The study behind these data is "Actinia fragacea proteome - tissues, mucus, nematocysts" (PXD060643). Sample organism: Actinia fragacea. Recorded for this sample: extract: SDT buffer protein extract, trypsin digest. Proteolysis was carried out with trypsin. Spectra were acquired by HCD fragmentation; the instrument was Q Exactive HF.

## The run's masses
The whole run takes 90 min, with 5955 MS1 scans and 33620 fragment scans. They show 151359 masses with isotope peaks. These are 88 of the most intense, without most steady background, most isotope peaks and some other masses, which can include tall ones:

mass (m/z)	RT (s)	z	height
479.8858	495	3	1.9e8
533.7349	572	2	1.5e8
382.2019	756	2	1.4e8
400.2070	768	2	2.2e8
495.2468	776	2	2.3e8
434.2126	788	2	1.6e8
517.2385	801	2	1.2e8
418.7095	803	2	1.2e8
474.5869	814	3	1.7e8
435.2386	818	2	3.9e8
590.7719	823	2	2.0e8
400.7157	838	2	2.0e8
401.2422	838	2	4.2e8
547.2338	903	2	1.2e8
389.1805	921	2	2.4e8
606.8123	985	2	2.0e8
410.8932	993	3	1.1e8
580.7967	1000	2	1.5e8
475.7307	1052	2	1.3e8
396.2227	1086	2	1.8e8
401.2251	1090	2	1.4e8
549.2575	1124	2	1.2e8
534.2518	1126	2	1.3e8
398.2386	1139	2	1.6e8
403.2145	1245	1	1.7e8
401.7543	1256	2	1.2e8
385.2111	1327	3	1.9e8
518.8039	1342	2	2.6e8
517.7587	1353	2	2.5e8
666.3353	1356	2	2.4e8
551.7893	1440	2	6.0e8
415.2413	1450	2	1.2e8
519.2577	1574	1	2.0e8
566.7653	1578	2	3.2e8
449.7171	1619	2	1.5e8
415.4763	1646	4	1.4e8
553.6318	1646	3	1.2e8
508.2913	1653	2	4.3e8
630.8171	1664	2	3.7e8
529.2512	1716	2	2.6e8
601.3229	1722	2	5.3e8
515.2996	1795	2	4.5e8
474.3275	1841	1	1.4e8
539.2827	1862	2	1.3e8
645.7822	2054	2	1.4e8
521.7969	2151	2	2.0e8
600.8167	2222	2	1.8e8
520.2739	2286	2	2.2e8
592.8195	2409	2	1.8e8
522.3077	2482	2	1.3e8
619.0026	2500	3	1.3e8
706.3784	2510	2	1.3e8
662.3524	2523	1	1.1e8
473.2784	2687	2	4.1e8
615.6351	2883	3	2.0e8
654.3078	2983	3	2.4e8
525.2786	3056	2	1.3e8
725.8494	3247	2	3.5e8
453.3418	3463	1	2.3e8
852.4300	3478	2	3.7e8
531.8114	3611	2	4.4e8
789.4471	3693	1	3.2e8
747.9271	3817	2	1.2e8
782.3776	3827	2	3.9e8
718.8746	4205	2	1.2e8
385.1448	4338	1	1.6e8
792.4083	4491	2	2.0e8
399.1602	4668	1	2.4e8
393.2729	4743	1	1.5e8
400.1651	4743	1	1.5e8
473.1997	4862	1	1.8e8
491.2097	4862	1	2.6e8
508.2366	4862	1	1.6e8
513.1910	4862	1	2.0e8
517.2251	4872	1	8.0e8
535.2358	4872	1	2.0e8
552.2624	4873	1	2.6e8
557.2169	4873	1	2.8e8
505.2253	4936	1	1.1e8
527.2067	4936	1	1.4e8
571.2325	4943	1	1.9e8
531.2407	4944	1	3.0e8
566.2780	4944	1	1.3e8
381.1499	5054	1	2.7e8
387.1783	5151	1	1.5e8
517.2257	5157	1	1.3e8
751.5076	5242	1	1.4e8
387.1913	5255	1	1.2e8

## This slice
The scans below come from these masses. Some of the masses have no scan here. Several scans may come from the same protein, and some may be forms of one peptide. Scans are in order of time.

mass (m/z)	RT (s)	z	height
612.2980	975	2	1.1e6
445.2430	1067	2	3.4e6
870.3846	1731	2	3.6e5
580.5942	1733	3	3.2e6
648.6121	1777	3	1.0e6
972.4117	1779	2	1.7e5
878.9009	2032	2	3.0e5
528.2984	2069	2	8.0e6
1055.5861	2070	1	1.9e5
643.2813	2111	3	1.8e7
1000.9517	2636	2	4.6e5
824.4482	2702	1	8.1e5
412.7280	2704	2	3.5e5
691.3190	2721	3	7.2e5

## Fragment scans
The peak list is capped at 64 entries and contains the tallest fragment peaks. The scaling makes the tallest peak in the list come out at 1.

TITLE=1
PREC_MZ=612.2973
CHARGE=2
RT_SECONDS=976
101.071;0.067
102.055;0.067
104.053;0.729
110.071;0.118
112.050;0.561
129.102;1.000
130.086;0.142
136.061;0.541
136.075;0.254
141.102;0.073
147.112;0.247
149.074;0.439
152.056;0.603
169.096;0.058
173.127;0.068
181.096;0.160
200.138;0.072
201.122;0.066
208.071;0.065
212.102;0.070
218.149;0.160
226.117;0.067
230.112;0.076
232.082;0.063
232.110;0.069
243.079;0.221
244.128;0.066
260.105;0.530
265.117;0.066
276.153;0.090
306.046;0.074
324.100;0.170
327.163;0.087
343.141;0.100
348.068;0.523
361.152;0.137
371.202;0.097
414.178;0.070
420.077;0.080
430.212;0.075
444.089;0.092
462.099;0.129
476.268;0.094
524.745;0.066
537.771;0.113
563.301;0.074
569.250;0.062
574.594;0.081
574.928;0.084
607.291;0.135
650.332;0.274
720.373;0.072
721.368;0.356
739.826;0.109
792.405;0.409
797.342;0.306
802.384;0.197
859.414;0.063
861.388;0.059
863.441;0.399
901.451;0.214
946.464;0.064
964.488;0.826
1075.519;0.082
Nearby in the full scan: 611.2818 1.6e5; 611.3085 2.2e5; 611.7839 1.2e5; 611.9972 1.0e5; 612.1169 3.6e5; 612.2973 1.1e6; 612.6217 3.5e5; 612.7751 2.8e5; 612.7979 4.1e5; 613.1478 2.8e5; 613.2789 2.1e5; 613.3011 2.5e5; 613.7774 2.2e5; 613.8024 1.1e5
Candidates, best first:
- MQTAAASSSLEK, 99%
Peak identities: 101.071 [Imm-Q], 102.055 [Imm-E], 104.053 [Imm-M], 129.102 [y1-H2O], 130.086 [y1-NH3], 147.112 [y1], 212.102 [AAS-H2O internal], 226.117 [TAA-H2O internal], 230.112 [AAS internal], 232.110 [a2], 243.079 [b2-NH3], 244.128 [TAA internal], 260.105 [b2], 276.153 [y2], 343.141 [b3-H2O], 361.152 [b3], 414.178 [b4-H2O], 476.268 [y4], 537.771 [y11-H2O++], 563.301 [y5], 650.332 [y6], 721.368 [y7], 792.405 [y8], 863.441 [y9], 964.488 [y10], 1075.519 [y11-NH3]

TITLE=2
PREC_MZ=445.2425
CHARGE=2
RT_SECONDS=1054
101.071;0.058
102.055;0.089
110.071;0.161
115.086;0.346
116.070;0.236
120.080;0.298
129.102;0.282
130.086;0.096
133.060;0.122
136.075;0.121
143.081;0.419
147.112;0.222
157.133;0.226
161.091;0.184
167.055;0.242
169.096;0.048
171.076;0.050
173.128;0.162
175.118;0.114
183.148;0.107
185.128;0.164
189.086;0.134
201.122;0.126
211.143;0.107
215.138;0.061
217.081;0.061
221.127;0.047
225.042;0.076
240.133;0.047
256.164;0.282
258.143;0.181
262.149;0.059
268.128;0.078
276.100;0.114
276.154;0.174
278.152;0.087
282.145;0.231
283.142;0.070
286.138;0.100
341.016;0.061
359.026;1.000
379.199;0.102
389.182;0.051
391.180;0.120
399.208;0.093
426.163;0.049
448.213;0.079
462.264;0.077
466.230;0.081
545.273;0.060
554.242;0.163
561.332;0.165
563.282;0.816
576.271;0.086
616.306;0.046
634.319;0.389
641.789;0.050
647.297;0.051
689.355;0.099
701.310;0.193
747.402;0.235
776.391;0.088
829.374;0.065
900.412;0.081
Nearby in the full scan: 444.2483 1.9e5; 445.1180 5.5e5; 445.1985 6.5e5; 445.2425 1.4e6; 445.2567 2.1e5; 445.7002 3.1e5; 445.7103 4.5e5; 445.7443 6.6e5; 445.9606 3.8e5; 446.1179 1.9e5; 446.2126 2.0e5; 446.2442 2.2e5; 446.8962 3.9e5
Candidates, best first:
- AALAPSTMK, 99%
Peak identities: 115.086 [a2], 129.102 [y1-H2O], 130.086 [y1-NH3], 143.081 [b2], 147.112 [y1], 256.164 [b3], 268.128 [PST-H2O internal], 278.152 [y2], 282.145 [y5++], 286.138 [PST internal], 379.199 [y3], 466.230 [y4], 545.273 [y5-H2O], 563.282 [y5], 616.306 [y6-H2O], 634.319 [y6], 747.402 [y7]

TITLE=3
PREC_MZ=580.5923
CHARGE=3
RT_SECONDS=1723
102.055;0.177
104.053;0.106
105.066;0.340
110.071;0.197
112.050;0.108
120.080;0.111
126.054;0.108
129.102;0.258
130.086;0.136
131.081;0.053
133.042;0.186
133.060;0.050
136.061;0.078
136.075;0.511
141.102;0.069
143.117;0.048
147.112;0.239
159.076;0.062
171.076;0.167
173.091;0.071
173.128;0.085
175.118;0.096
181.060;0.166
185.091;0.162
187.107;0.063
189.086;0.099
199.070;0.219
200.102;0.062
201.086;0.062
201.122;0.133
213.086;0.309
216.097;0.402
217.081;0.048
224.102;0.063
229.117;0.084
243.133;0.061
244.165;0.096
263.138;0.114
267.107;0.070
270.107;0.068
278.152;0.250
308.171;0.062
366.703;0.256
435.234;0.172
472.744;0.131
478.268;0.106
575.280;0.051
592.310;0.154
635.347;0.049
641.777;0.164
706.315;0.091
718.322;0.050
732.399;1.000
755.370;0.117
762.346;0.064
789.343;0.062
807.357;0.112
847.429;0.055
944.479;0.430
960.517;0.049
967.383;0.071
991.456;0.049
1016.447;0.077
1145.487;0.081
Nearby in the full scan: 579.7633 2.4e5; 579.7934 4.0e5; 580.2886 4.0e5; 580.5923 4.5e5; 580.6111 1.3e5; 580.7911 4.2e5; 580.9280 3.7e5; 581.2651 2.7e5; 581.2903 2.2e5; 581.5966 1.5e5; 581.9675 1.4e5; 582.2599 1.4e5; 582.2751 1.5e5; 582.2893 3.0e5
Candidates, best first:
- ESAGIHETC[Carbamidomethyl]YNSIMK, 99%
Peak identities: 102.055 [a1], 104.053 [Imm-M], 110.071 [Imm-H], 129.102 [y1-H2O], 130.086 [y1-NH3], 133.042 [Imm-C(cam)], 136.075 [Imm-Y], 147.112 [y1], 189.086 [a2], 199.070 [b2-H2O], 216.097 [SAG internal], 217.081 [b2], 270.107 [b3-H2O], 278.152 [y2], 308.171 [GIH internal], 478.268 [y4], 575.280 [y5-NH3], 592.310 [y5], 641.777 [y10++], 706.315 [b7-H2O], 718.322 [y12-NH3++], 755.370 [y6], 762.346 [y13++], 807.357 [b8-H2O], 967.383 [b9-H2O], 1016.447 [y8], 1145.487 [y9]

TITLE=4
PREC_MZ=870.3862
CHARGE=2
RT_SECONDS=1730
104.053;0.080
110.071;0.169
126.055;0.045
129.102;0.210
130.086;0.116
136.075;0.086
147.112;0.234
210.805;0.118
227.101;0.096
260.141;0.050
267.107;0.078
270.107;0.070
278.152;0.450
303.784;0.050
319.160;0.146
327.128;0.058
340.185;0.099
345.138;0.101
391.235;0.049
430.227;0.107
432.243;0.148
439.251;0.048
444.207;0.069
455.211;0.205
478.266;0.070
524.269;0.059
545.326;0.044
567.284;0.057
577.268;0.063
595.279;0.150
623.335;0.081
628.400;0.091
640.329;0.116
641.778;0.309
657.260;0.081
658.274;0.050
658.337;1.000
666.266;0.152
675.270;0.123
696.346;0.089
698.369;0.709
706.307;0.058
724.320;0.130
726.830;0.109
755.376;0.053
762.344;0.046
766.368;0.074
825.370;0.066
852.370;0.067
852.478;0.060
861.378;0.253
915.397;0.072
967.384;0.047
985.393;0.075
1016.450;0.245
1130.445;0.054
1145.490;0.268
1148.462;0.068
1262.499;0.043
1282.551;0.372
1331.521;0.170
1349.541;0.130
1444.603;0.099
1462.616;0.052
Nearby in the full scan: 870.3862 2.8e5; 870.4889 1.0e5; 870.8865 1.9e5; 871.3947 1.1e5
Same neutral mass as scan 3, at another charge and at about the same time. Recurring here: that scan's y1, y2, y4, y6, y8, y9, y10++ and y13++.
Candidates, best first:
- ESAGIHETC[Carbamidomethyl]YNSIMK, 99%
Peak identities: 104.053 [Imm-M], 110.071 [Imm-H], 129.102 [y1-H2O], 130.086 [y1-NH3], 136.075 [Imm-Y], 147.112 [y1], 260.141 [y2-H2O], 267.107 [HE internal], 270.107 [b3-H2O], 278.152 [y2], 327.128 [b4-H2O], 345.138 [b4], 391.235 [y3], 478.266 [y4], 567.284 [a6], 577.268 [b6-H2O], 595.279 [b6], 641.778 [y10++], 666.266 [b12-H2O++], 675.270 [b12++], 706.307 [b7-H2O], 724.320 [b7], 726.830 [y12++], 755.376 [y6], 762.344 [y13++], 825.370 [b8], 861.378 [precursor-H2O++], 915.397 [y7], 967.384 [b9-H2O], 985.393 [b9], 1016.450 [y8], 1130.445 [b10-H2O], 1145.490 [y9], 1148.462 [b10], 1262.499 [b11], 1282.551 [y10], 1331.521 [b12-H2O], 1349.541 [b12], 1444.603 [b13-H2O], 1462.616 [b13]

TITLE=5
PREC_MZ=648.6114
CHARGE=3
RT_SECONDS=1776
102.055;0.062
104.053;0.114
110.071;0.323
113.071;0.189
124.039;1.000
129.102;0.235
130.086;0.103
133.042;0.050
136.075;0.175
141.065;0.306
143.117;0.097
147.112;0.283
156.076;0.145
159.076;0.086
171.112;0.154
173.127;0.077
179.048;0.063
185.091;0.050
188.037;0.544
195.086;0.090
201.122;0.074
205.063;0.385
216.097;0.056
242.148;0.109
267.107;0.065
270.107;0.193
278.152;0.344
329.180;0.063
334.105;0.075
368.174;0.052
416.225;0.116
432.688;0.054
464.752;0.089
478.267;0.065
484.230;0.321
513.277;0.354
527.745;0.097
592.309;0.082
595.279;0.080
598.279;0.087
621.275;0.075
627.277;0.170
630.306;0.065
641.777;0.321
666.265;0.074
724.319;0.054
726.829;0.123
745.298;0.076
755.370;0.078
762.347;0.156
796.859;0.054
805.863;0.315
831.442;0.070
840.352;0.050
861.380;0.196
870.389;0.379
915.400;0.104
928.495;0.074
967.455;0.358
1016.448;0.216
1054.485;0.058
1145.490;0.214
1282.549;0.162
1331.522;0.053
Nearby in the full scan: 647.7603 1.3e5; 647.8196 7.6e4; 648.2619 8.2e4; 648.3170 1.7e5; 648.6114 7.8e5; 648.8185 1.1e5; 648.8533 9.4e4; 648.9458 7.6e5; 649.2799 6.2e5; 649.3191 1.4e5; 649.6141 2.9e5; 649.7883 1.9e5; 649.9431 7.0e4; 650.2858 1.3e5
Compared with scan 4, this peptide measures about 204.05 Da heavier. Recurring here: scan 4's y6, y7, y8, y9, y10, y10++, y12++ and y13++.
Candidates, best first:
- GM[Oxidation]ESAGIHETC[Carbamidomethyl]YNSIMK, 99%
Peak identities: 102.055 [Imm-E], 104.053 [Imm-M], 110.071 [Imm-H], 129.102 [y1-H2O], 130.086 [y1-NH3], 133.042 [Imm-C(cam)], 136.075 [Imm-Y], 141.065 [b2-CH4SO], 143.117 [GI-CO internal], 147.112 [y1], 159.076 [SA internal], 171.112 [GI internal], 173.127 [SI-CO internal], 201.122 [SI internal], 205.063 [b2], 216.097 [SAG internal], 242.148 [AGI internal], 267.107 [HE internal], 270.107 [b3-CH4SO], 278.152 [y2], 329.180 [SAGI internal], 334.105 [b3], 478.267 [y4], 592.309 [y5], 598.279 [b7-CH4SO], 627.277 [precursor-CH4SO+++], 641.777 [y10++], 726.829 [y12++], 755.370 [y6], 762.347 [y13++], 796.859 [y14-H2O++], 805.863 [y14++], 861.380 [y15-H2O++], 870.389 [y15++], 915.400 [y7], 1016.448 [y8], 1145.490 [y9], 1282.549 [y10]

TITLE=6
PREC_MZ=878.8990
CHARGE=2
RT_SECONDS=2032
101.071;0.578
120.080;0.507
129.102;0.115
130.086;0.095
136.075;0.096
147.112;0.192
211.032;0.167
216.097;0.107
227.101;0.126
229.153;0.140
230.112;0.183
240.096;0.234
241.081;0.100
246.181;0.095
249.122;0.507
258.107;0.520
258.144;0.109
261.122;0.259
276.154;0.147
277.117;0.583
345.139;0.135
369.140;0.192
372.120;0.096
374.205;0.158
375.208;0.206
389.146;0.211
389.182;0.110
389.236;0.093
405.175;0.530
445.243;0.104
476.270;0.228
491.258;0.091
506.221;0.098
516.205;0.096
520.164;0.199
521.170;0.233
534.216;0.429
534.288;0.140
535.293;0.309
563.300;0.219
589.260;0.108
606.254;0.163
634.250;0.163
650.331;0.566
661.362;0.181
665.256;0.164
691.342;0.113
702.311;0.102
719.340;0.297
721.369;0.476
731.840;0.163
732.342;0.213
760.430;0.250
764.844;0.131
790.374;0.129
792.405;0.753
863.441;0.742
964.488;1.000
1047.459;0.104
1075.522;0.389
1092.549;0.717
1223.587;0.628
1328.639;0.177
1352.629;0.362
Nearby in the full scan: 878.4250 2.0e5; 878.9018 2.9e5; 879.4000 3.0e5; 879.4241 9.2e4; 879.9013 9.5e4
Against scan 1, this peptide measures about 533.20 Da heavier. Shared peaks include that scan's y2, y4, y5, y6, y7, y8, y9 and y10.
Candidates, best first:
- FEQEMQTAAASSSLEK, 99%
Peak identities: 101.071 [Imm-Q], 120.080 [Imm-F], 129.102 [y1-H2O], 130.086 [y1-NH3], 147.112 [y1], 230.112 [QT internal], 240.096 [EQ-H2O internal], 249.122 [a2], 258.107 [EQ internal], 258.144 [y2-H2O], 276.154 [y2], 277.117 [b2], 389.146 [QEM internal], 389.236 [y3], 405.175 [b3], 476.270 [y4], 506.221 [a4], 516.205 [b4-H2O], 534.216 [b4], 563.300 [y5], 650.331 [y6], 665.256 [b5], 721.369 [y7], 731.840 [y14-H2O++], 732.342 [y14-H2O++ isotope], 792.405 [y8], 863.441 [y9], 964.488 [y10], 1075.522 [y11-NH3], 1092.549 [y11], 1223.587 [y12], 1352.629 [y13]

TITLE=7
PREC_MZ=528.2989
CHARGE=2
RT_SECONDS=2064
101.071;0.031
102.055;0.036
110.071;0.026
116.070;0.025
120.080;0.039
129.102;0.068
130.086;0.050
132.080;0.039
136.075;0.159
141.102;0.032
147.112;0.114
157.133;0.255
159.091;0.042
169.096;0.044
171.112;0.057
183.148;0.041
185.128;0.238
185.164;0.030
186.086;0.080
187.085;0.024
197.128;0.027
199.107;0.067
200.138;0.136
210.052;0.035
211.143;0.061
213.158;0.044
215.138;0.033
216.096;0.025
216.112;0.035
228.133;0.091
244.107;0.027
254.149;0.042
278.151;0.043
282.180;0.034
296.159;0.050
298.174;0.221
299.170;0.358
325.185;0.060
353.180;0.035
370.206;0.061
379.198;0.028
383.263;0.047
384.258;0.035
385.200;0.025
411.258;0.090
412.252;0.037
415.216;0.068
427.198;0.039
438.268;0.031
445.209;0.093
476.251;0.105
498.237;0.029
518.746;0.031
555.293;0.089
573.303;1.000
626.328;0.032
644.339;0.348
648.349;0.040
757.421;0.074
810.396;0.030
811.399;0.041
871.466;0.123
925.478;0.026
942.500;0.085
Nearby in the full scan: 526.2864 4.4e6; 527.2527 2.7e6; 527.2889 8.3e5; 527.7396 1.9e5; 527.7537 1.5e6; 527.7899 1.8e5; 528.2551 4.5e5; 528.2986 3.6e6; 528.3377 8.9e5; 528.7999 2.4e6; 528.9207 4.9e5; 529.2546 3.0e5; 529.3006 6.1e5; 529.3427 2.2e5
Candidates, best first:
- IANLAPPTMK, 99%
Peak identities: 129.102 [y1-H2O], 130.086 [y1-NH3], 141.102 [AP-CO internal], 147.112 [y1], 157.133 [a2], 169.096 [AP internal], 171.112 [PT-CO internal], 185.128 [b2], 186.086 [AN internal], 199.107 [PT internal], 200.138 [NL-CO internal], 228.133 [NL internal], 278.151 [y2], 282.180 [LAP internal], 296.159 [PPT internal], 299.170 [b3], 370.206 [y7-H2O++], 379.198 [y3], 384.258 [a4], 412.252 [b4], 427.198 [PPTM internal], 476.251 [y4], 555.293 [y5-H2O], 573.303 [y5], 626.328 [y6-H2O], 644.339 [y6], 757.421 [y7], 871.466 [y8], 925.478 [y9-NH3], 942.500 [y9]

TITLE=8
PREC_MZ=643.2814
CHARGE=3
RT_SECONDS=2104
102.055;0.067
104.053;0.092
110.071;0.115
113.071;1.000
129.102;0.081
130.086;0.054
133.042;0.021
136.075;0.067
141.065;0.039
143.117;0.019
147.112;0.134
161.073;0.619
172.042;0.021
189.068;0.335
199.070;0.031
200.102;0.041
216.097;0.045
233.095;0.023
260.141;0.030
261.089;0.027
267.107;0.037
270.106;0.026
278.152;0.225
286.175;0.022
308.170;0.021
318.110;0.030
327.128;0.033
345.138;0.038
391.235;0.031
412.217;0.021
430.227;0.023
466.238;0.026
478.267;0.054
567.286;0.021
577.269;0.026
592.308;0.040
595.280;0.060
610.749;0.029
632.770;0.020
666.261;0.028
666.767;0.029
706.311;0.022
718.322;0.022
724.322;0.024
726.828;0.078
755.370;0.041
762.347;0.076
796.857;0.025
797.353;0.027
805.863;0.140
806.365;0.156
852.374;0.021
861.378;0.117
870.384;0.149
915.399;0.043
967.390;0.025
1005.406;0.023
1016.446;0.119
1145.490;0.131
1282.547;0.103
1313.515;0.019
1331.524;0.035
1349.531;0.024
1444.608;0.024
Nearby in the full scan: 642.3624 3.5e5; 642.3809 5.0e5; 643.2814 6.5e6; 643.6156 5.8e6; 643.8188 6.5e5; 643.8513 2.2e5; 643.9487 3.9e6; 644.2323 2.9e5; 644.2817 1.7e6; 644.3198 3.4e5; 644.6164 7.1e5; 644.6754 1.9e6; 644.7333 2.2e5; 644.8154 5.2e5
Compared with scan 5, the neutral mass is about 15.99 Da lighter. Shared peaks include scan 5's y7, y8, y9, y10, y12++, y13++, y14++ and y15++. Shifted by that mass: that scan's b2 to 189.068, b3 to 318.110.
Candidates, best first:
- GMESAGIHETC[Carbamidomethyl]YNSIMK, 99%
Peak identities: 102.055 [Imm-E], 104.053 [Imm-M], 110.071 [Imm-H], 129.102 [y1-H2O], 130.086 [y1-NH3], 133.042 [Imm-C(cam)], 136.075 [Imm-Y], 147.112 [y1], 161.073 [a2], 189.068 [b2], 216.097 [SAG internal], 233.095 [ME-CO internal], 260.141 [y2-H2O], 261.089 [ME internal], 267.107 [HE internal], 278.152 [y2], 308.170 [GIH internal], 318.110 [b3], 345.138 [ESAG internal], 391.235 [y3], 478.267 [y4], 592.308 [y5], 632.770 [y10-H2O++], 718.322 [y12-NH3++], 726.828 [y12++], 755.370 [y6], 762.347 [y13++], 796.857 [y14-H2O++], 797.353 [y14-NH3++], 805.863 [y14++], 806.365 [y14++ isotope], 861.378 [y15-H2O++], 870.384 [y15++], 915.399 [y7], 1016.446 [y8], 1145.490 [y9], 1282.547 [y10]

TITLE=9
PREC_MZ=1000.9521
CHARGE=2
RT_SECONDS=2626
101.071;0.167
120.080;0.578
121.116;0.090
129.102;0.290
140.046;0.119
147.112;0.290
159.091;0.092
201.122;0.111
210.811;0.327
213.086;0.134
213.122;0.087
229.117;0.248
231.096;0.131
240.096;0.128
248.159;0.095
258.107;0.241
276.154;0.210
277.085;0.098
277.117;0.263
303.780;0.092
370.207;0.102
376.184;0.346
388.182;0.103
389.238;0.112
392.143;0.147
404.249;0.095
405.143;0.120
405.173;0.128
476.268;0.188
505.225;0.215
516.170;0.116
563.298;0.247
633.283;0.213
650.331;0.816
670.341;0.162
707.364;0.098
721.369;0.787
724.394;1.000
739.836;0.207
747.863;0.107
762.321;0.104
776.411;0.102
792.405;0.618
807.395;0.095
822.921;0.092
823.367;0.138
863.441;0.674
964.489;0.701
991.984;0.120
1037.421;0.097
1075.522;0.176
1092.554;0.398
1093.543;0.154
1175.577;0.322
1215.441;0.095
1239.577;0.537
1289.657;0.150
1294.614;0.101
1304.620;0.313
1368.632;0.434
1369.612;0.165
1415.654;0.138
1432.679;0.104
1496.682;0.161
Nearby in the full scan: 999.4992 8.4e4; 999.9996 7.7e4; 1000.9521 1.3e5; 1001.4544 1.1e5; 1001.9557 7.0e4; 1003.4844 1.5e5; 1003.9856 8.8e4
Relative to scan 6, the neutral mass is about 244.11 Da heavier. Recurring here: that scan's y4, y5, y6, y7, y8, y9, y10 and y11.
Candidates, best first:
- LDFEQEM[Oxidation]QTAAASSSLEK, 99%
Peak identities: 101.071 [Imm-Q], 120.080 [Imm-F], 129.102 [y1-H2O], 147.112 [y1], 201.122 [a2], 229.117 [b2], 240.096 [EQ-H2O internal], 258.107 [EQ internal], 276.154 [y2], 277.085 [EM[Oxidation] internal], 277.117 [FE internal], 376.184 [b3], 389.238 [y3], 392.143 [DFE internal], 405.143 [QEM[Oxidation] internal], 405.173 [FEQ internal], 476.268 [y4], 505.225 [b4], 563.298 [y5], 633.283 [b5], 650.331 [y6], 721.369 [y7], 739.836 [y14-H2O++], 762.321 [b6], 792.405 [y8], 863.441 [y9], 964.489 [y10], 1037.421 [b8], 1075.522 [y11-NH3], 1092.554 [y11], 1175.577 [y12-CH4SO], 1239.577 [y12], 1304.620 [y13-CH4SO], 1368.632 [y13], 1432.679 [y14-CH4SO], 1496.682 [y14]

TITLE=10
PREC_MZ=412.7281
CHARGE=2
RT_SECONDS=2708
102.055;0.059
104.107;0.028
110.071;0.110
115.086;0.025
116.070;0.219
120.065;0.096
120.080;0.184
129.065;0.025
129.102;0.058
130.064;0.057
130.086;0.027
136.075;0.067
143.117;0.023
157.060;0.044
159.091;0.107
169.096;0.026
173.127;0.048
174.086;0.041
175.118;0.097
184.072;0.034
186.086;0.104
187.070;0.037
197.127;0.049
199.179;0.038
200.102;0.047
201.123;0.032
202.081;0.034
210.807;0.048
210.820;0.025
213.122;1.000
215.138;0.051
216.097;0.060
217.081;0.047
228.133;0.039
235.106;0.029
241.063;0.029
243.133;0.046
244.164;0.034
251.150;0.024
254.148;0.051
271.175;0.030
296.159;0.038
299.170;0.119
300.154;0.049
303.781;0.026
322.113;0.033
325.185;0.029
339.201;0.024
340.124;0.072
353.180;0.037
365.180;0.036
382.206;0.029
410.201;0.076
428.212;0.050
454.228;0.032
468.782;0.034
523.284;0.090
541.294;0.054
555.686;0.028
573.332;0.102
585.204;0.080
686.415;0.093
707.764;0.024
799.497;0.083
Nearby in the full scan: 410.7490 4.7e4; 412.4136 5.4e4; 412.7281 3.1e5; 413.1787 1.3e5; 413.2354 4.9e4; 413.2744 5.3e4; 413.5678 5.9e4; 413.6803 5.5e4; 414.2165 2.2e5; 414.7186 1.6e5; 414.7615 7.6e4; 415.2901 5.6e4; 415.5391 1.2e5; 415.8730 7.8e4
Candidates, best first:
- EIANLAPP, 98%
Peak identities: 102.055 [a1], 116.070 [y1], 213.122 [y2], 215.138 [a2], 243.133 [b2], 296.159 [b3-H2O], 299.170 [IAN internal], 410.201 [b4-H2O], 428.212 [b4], 523.284 [b5-H2O], 541.294 [b5]

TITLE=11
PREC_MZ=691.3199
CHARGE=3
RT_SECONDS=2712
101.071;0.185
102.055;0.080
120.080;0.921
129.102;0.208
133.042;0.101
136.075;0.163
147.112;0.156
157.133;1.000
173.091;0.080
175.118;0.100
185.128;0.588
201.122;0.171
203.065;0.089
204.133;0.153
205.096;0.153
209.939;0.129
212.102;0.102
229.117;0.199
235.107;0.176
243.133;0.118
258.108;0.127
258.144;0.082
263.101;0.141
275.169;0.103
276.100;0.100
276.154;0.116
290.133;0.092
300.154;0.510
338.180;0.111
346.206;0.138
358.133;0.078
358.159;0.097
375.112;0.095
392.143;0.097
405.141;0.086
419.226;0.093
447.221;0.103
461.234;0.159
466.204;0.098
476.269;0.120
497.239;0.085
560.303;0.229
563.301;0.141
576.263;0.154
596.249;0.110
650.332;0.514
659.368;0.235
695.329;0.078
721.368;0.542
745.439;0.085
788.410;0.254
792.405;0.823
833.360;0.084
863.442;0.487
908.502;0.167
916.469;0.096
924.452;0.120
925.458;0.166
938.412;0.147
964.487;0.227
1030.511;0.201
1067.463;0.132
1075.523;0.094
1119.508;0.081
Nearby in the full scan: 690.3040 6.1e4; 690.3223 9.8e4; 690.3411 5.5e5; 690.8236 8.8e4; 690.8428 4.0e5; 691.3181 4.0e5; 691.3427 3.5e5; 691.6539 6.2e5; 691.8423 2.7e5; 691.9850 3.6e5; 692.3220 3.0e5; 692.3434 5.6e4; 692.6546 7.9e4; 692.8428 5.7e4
Compared with scan 9, this peptide measures about 71.05 Da heavier. Recurring here: that scan's y2, y4, y5, y6, y7, y8, y9 and y10. Moved by the same mass: scan 9's b3 to 447.221 (b4 here), b4 to 576.263 (b5 here), b6 to 833.360 (b7 here).
Candidates, best first:
- ALDFEQEM[Oxidation]QTAAASSSLEK, 99%
Peak identities: 101.071 [Imm-Q], 102.055 [Imm-E], 120.080 [Imm-F], 129.102 [y1-H2O], 147.112 [y1], 157.133 [a2], 173.091 [TA internal], 185.128 [b2], 201.122 [SL internal], 229.117 [LD internal], 235.107 [DF-CO internal], 243.133 [LE internal], 258.108 [EQ internal], 258.144 [y2-H2O], 263.101 [DF internal], 276.100 [M[Oxidation]Q internal], 276.154 [y2], 300.154 [b3], 392.143 [DFE internal], 405.141 [QEM[Oxidation] internal], 419.226 [a4], 447.221 [b4], 476.269 [y4], 563.301 [y5], 576.263 [b5], 650.332 [y6], 721.368 [y7], 792.405 [y8], 833.360 [b7], 863.442 [y9], 964.487 [y10], 1075.523 [y11-NH3]

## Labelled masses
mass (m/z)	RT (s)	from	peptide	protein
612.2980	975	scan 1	MQTAAASSSLEK	a variant or close relative of Actin, cytoplasmic-like (A0A6P8IXP3)
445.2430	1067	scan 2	AALAPSTMK	a variant or close relative of Actin, cytoplasmic-like (A0A6P8IXP3)
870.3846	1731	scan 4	ESAGIHETC[Carbamidomethyl]YNSIMK	a variant or close relative of Actin, cytoplasmic-like (A0A6P8IXP3)
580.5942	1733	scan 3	ESAGIHETC[Carbamidomethyl]YNSIMK	a variant or close relative of Actin, cytoplasmic-like (A0A6P8IXP3)
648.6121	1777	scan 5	GM[Oxidation]ESAGIHETC[Carbamidomethyl]YNSIMK	a variant or close relative of Actin, cytoplasmic-like (A0A6P8IXP3)
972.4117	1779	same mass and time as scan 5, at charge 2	GM[Oxidation]ESAGIHETC[Carbamidomethyl]YNSIMK	a variant or close relative of Actin, cytoplasmic-like (A0A6P8IXP3)
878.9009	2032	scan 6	FEQEMQTAAASSSLEK	a variant or close relative of Actin, cytoplasmic-like (A0A6P8IXP3)
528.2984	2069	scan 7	IANLAPPTMK	a variant or close relative of Actin, cytoplasmic-like (A0A6P8IXP3)
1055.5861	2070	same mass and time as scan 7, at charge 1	IANLAPPTMK	a variant or close relative of Actin, cytoplasmic-like (A0A6P8IXP3)
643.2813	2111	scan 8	GMESAGIHETC[Carbamidomethyl]YNSIMK	a variant or close relative of Actin, cytoplasmic-like (A0A6P8IXP3)
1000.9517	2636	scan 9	LDFEQEM[Oxidation]QTAAASSSLEK	a variant or close relative of Actin, cytoplasmic-like (A0A6P8IXP3)
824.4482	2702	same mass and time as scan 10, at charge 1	EIANLAPP	a variant or close relative of Actin, cytoplasmic-like (A0A6P8IXP3)
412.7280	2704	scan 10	EIANLAPP	a variant or close relative of Actin, cytoplasmic-like (A0A6P8IXP3)
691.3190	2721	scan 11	ALDFEQEM[Oxidation]QTAAASSSLEK	a variant or close relative of Actin, cytoplasmic-like (A0A6P8IXP3)

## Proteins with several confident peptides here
- Scans 1, 2, 3, 4, 5, 6, 7, 8, 9, 10 and 11: 9 peptides of Actin, cytoplasmic-like (LOC116305986, A0A6P8IXP3, Actinia tenebrosa) or of its close relatives.